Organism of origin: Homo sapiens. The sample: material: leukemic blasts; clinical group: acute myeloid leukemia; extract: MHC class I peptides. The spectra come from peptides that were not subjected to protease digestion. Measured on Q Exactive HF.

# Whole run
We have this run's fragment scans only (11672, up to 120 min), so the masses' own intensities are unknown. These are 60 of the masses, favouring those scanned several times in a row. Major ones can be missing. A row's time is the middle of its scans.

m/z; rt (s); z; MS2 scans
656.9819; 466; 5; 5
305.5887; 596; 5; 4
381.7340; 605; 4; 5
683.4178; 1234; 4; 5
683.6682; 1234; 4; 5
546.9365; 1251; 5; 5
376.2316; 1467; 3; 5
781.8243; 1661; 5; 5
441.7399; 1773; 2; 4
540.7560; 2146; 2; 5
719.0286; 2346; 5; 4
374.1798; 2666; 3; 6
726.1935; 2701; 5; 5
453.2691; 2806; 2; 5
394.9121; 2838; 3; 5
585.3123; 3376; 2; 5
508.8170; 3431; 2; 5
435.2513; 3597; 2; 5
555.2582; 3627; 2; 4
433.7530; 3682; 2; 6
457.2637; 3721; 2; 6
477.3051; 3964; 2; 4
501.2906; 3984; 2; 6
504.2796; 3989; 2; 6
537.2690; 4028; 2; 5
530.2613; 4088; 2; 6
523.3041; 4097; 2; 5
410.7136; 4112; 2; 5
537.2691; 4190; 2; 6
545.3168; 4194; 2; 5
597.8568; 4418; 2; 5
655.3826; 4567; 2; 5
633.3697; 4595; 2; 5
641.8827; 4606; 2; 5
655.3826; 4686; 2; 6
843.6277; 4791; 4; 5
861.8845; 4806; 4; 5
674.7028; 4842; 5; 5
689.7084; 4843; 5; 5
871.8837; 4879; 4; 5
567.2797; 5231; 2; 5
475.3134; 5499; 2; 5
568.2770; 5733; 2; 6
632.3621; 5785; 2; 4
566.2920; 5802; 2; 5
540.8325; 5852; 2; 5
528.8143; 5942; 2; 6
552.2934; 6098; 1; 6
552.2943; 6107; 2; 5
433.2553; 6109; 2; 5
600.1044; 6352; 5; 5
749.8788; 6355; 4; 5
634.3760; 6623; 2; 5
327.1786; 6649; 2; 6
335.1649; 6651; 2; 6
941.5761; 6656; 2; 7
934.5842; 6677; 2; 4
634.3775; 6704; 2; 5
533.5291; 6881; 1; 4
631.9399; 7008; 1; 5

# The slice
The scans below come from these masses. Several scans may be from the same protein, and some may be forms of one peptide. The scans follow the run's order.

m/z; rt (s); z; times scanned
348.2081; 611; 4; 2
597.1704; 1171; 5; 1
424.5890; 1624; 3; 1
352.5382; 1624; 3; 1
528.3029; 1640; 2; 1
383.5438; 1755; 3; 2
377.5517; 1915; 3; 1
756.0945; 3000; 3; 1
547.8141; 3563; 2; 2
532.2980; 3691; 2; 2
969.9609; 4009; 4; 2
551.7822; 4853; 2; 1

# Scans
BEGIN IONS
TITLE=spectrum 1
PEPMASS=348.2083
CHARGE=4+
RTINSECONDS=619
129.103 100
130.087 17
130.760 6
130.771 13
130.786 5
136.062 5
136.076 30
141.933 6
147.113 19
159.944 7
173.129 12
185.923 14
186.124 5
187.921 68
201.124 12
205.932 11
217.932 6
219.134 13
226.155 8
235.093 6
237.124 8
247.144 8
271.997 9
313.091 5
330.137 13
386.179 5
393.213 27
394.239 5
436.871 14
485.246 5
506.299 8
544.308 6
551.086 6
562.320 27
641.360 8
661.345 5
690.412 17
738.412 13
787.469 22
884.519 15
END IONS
First choice: KTYIPPKGETKK (confidence 0.99)
Ion assignments:
- 129.103: y1-18
- 130.087: y1-17
- 136.076: Imm-Y
- 147.113: y1
- 393.213: b3
- 394.239: y7^2
- 506.299: b4
- 544.308: y5-18
- 562.320: y5
- 641.360: int(PKGETK)
- 690.412: y6
- 787.469: y7
- 884.519: y8

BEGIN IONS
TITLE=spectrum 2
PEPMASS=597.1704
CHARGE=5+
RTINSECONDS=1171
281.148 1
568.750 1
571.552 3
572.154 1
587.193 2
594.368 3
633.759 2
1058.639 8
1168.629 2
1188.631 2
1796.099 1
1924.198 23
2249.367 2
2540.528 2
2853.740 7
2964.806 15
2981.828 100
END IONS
First choice: KGKKYKPLDLRPKKTRAMRRRLNK (confidence 0.60)
Ion assignments:
- 571.552: y23^5
- 1058.639: b9
- 1924.198: y15
- 2249.367: y18
- 2540.528: y20
- 2853.740: y23
- 2981.828: p

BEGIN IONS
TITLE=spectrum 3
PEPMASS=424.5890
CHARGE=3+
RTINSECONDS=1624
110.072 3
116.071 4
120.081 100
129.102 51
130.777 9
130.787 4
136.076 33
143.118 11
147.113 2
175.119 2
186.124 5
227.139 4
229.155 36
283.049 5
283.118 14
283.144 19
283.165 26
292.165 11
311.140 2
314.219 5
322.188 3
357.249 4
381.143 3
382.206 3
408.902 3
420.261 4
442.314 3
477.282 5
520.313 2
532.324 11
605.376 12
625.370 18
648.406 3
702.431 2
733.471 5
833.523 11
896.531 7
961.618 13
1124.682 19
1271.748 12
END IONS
First choice: FYKGKKYKPL (confidence 0.99)
Ion assignments:
- 120.081: Imm-F
- 136.076: Imm-Y
- 186.124: int(KG)
- 229.155: y2
- 283.144: a2
- 292.165: int(YK)
- 311.140: b2
- 314.219: int(KGK)
- 357.249: y3
- 420.261: int(KKY)
- 442.314: int(KGKK)
- 477.282: int(YKGK)
- 520.313: y4
- 648.406: y5
- 833.523: y7
- 961.618: y8
- 1124.682: y9
- 1271.748: p

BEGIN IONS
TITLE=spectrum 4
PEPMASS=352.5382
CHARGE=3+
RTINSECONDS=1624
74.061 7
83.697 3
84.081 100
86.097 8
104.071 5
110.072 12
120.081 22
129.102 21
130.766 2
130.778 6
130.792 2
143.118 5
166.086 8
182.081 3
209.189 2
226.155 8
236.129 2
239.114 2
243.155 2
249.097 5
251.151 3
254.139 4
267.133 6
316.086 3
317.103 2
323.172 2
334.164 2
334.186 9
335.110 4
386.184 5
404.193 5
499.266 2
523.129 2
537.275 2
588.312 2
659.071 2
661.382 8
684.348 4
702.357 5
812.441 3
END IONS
First choice: KPKNAIHTF (confidence 0.99)
Ion assignments:
- 74.061: Imm-T
- 84.081: Imm-K-17
- 86.097: Imm-L/I
- 110.072: Imm-H
- 120.081: Imm-F
- 166.086: y1
- 226.155: b2
- 267.133: y2
- 386.184: y3-18
- 404.193: y3
- 499.266: y4-18
- 588.312: y5
- 661.382: int(PKNAIH)
- 684.348: y6-18
- 702.357: y6
- 812.441: y7-18

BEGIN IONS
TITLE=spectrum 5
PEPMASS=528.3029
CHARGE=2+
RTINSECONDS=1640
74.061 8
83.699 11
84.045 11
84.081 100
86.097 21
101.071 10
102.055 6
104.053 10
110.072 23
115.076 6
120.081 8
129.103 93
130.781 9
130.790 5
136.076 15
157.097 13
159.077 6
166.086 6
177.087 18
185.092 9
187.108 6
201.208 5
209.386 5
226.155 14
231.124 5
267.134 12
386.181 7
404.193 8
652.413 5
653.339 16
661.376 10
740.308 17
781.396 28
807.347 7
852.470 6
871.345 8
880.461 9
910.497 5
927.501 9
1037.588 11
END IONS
Same neutral mass as scan 4, in a different charge state and at about the same time. Shared peaks include scan 4's b2, y1, y2 and y3.
First choice: KPKNAIHTF (confidence 0.99)
Ion assignments:
- 74.061: Imm-T
- 84.081: Imm-K-17
- 86.097: Imm-L/I
- 110.072: Imm-H
- 120.081: Imm-F
- 166.086: y1
- 226.155: b2
- 267.134: y2
- 386.181: y3-18
- 404.193: y3
- 652.413: b6
- 927.501: y8

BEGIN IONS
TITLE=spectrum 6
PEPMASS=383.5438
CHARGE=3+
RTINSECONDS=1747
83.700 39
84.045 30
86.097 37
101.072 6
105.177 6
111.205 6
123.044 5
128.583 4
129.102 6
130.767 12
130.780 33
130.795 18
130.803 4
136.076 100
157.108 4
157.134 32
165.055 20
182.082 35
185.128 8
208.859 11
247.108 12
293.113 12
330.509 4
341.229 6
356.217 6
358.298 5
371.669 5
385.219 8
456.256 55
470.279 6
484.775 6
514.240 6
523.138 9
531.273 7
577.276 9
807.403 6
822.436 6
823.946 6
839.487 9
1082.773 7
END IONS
First choice: ALRDVRQQY (confidence 0.99)
Ion assignments:
- 84.045: Imm-Q-17
- 86.097: Imm-L/I
- 101.072: Imm-Q
- 136.076: Imm-Y
- 157.134: a2
- 182.082: y1
- 185.128: b2
- 293.113: y2-17
- 341.229: b3
- 356.217: b6^2
- 385.219: int(LRD)
- 456.256: b4
- 577.276: y4-17
- 839.487: b7

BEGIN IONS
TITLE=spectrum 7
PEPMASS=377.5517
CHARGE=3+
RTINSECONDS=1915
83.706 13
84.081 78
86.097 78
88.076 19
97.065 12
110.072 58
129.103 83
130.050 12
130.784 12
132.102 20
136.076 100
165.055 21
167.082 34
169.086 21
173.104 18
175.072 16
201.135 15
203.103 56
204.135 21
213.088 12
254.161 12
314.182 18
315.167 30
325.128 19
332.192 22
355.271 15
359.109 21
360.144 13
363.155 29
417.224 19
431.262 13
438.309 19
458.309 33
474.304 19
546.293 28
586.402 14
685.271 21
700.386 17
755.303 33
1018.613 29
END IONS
First choice: KLITEDVQGK (confidence 0.99)
Ion assignments:
- 84.081: Imm-K-17
- 86.097: Imm-L/I
- 129.103: y1-18
- 204.135: y2
- 314.182: y3-18
- 315.167: y3-17
- 332.192: y3
- 355.271: b3
- 431.262: y4
- 438.309: b4-18
- 546.293: y5
- 700.386: b6

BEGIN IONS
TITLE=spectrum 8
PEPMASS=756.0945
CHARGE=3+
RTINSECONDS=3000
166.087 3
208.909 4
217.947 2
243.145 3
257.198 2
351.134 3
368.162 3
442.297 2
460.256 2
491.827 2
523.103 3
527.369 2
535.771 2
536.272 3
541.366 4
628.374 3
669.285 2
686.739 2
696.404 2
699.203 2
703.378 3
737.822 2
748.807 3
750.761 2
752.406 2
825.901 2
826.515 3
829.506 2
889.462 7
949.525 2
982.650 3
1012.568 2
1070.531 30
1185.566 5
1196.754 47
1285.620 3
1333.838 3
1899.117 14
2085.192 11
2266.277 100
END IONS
First choice: GGKKGAKKKVVDPFSKKDWY (confidence 0.90)
Ion assignments:
- 243.145: b3
- 257.198: int(KK)
- 368.162: y2
- 442.297: b9^2
- 460.256: int(PFSK)
- 491.827: b10^2
- 535.771: y8^2
- 541.366: b11^2
- 703.378: int(PFSKKD)
- 982.650: b10
- 1012.568: y17^2
- 1070.531: y8
- 1185.566: y9
- 1196.754: b12
- 1899.117: b18
- 2085.192: b19
- 2266.277: p

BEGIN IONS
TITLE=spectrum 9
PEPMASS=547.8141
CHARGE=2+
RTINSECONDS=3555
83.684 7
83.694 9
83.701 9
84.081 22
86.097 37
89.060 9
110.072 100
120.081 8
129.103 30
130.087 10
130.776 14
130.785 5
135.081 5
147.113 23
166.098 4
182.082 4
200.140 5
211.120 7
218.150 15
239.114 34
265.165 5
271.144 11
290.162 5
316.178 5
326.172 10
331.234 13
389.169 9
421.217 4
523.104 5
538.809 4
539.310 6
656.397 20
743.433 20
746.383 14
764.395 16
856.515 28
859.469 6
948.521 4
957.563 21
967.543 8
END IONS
First choice: HTISPLDLAK (confidence 0.99)
Ion assignments:
- 84.081: Imm-K-17
- 86.097: Imm-L/I
- 110.072: Imm-H
- 129.103: y1-18
- 130.087: y1-17
- 147.113: y1
- 200.140: y2-18
- 211.120: a2
- 218.150: y2
- 239.114: b2
- 326.172: int(PLD)
- 331.234: y3
- 421.217: b4-18
- 538.809: p-18^2
- 656.397: y6
- 743.433: y7
- 746.383: b7-18
- 764.395: b7
- 856.515: y8
- 859.469: b8-18
- 948.521: b9
- 957.563: y9

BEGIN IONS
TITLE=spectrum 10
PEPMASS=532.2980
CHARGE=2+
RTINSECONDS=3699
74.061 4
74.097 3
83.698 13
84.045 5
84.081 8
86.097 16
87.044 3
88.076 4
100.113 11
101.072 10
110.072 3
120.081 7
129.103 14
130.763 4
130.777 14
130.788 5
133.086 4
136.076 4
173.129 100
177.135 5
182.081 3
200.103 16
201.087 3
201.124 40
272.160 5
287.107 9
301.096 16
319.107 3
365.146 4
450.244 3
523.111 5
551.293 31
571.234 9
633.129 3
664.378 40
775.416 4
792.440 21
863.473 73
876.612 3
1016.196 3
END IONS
First choice: TVAQITQRF (confidence 0.99)
Ion assignments:
- 74.061: a1
- 84.045: Imm-Q-17
- 86.097: Imm-L/I
- 101.072: Imm-Q
- 120.081: Imm-F
- 173.129: a2
- 200.103: int(AQ)
- 201.124: b2
- 272.160: b3
- 450.244: y3
- 551.293: y4
- 664.378: y5
- 775.416: y6-17
- 792.440: y6
- 863.473: y7

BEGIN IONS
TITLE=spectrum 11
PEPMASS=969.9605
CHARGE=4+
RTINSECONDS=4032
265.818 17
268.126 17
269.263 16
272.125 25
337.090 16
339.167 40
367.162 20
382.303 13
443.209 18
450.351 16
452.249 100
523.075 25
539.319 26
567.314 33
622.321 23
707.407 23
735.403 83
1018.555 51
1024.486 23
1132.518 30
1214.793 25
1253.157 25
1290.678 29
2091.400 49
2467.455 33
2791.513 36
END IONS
First choice: not identified

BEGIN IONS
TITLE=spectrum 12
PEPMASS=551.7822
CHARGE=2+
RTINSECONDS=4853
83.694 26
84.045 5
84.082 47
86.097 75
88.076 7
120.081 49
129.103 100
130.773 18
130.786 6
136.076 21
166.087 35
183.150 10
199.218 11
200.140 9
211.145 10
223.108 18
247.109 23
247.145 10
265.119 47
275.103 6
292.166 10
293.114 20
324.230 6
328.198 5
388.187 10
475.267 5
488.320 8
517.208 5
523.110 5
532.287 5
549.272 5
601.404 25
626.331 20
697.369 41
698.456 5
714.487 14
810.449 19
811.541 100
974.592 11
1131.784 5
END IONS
First choice: EYIAKQFGF (confidence 0.99)
Ion assignments:
- 84.045: Imm-E-18
- 84.082: Imm-K-17
- 86.097: Imm-L/I
- 120.081: Imm-F
- 136.076: Imm-Y
- 166.087: y1
- 200.140: int(AK)
- 223.108: y2
- 265.119: a2
- 275.103: b2-18
- 293.114: b2
- 328.198: int(AKQ)
- 388.187: b3-18
- 475.267: int(AKQF)
- 626.331: y5
- 697.369: y6
- 810.449: y7

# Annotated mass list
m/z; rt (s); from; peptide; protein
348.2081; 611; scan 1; KTYIPPKGETKK; HMGB1 (or a close relative)
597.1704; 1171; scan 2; KGKKYKPLDLRPKKTRAMRRRLNK (uncertain); RPL35, if the peptide is right
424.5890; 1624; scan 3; FYKGKKYKPL; RPL35
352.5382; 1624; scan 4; KPKNAIHTF; CAT
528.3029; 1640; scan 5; KPKNAIHTF; CAT
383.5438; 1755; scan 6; ALRDVRQQY; VIM
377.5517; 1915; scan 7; KLITEDVQGK; RPS3A
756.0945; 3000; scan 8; GGKKGAKKKVVDPFSKKDWY; RPS3A
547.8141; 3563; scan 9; HTISPLDLAK; PCBP1
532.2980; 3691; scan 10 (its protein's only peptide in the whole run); TVAQITQRF; HLA-F (rests on one peptide)
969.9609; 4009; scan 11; no label; -
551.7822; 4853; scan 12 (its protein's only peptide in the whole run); EYIAKQFGF; ITPR1 (rests on one peptide)

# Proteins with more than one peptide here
- Scans 7 and 8: 2 peptides of Small ribosomal subunit protein eS1 (RPS3A, P61247). These scans cover residues 12-31 and 85-94 of its 264 residues.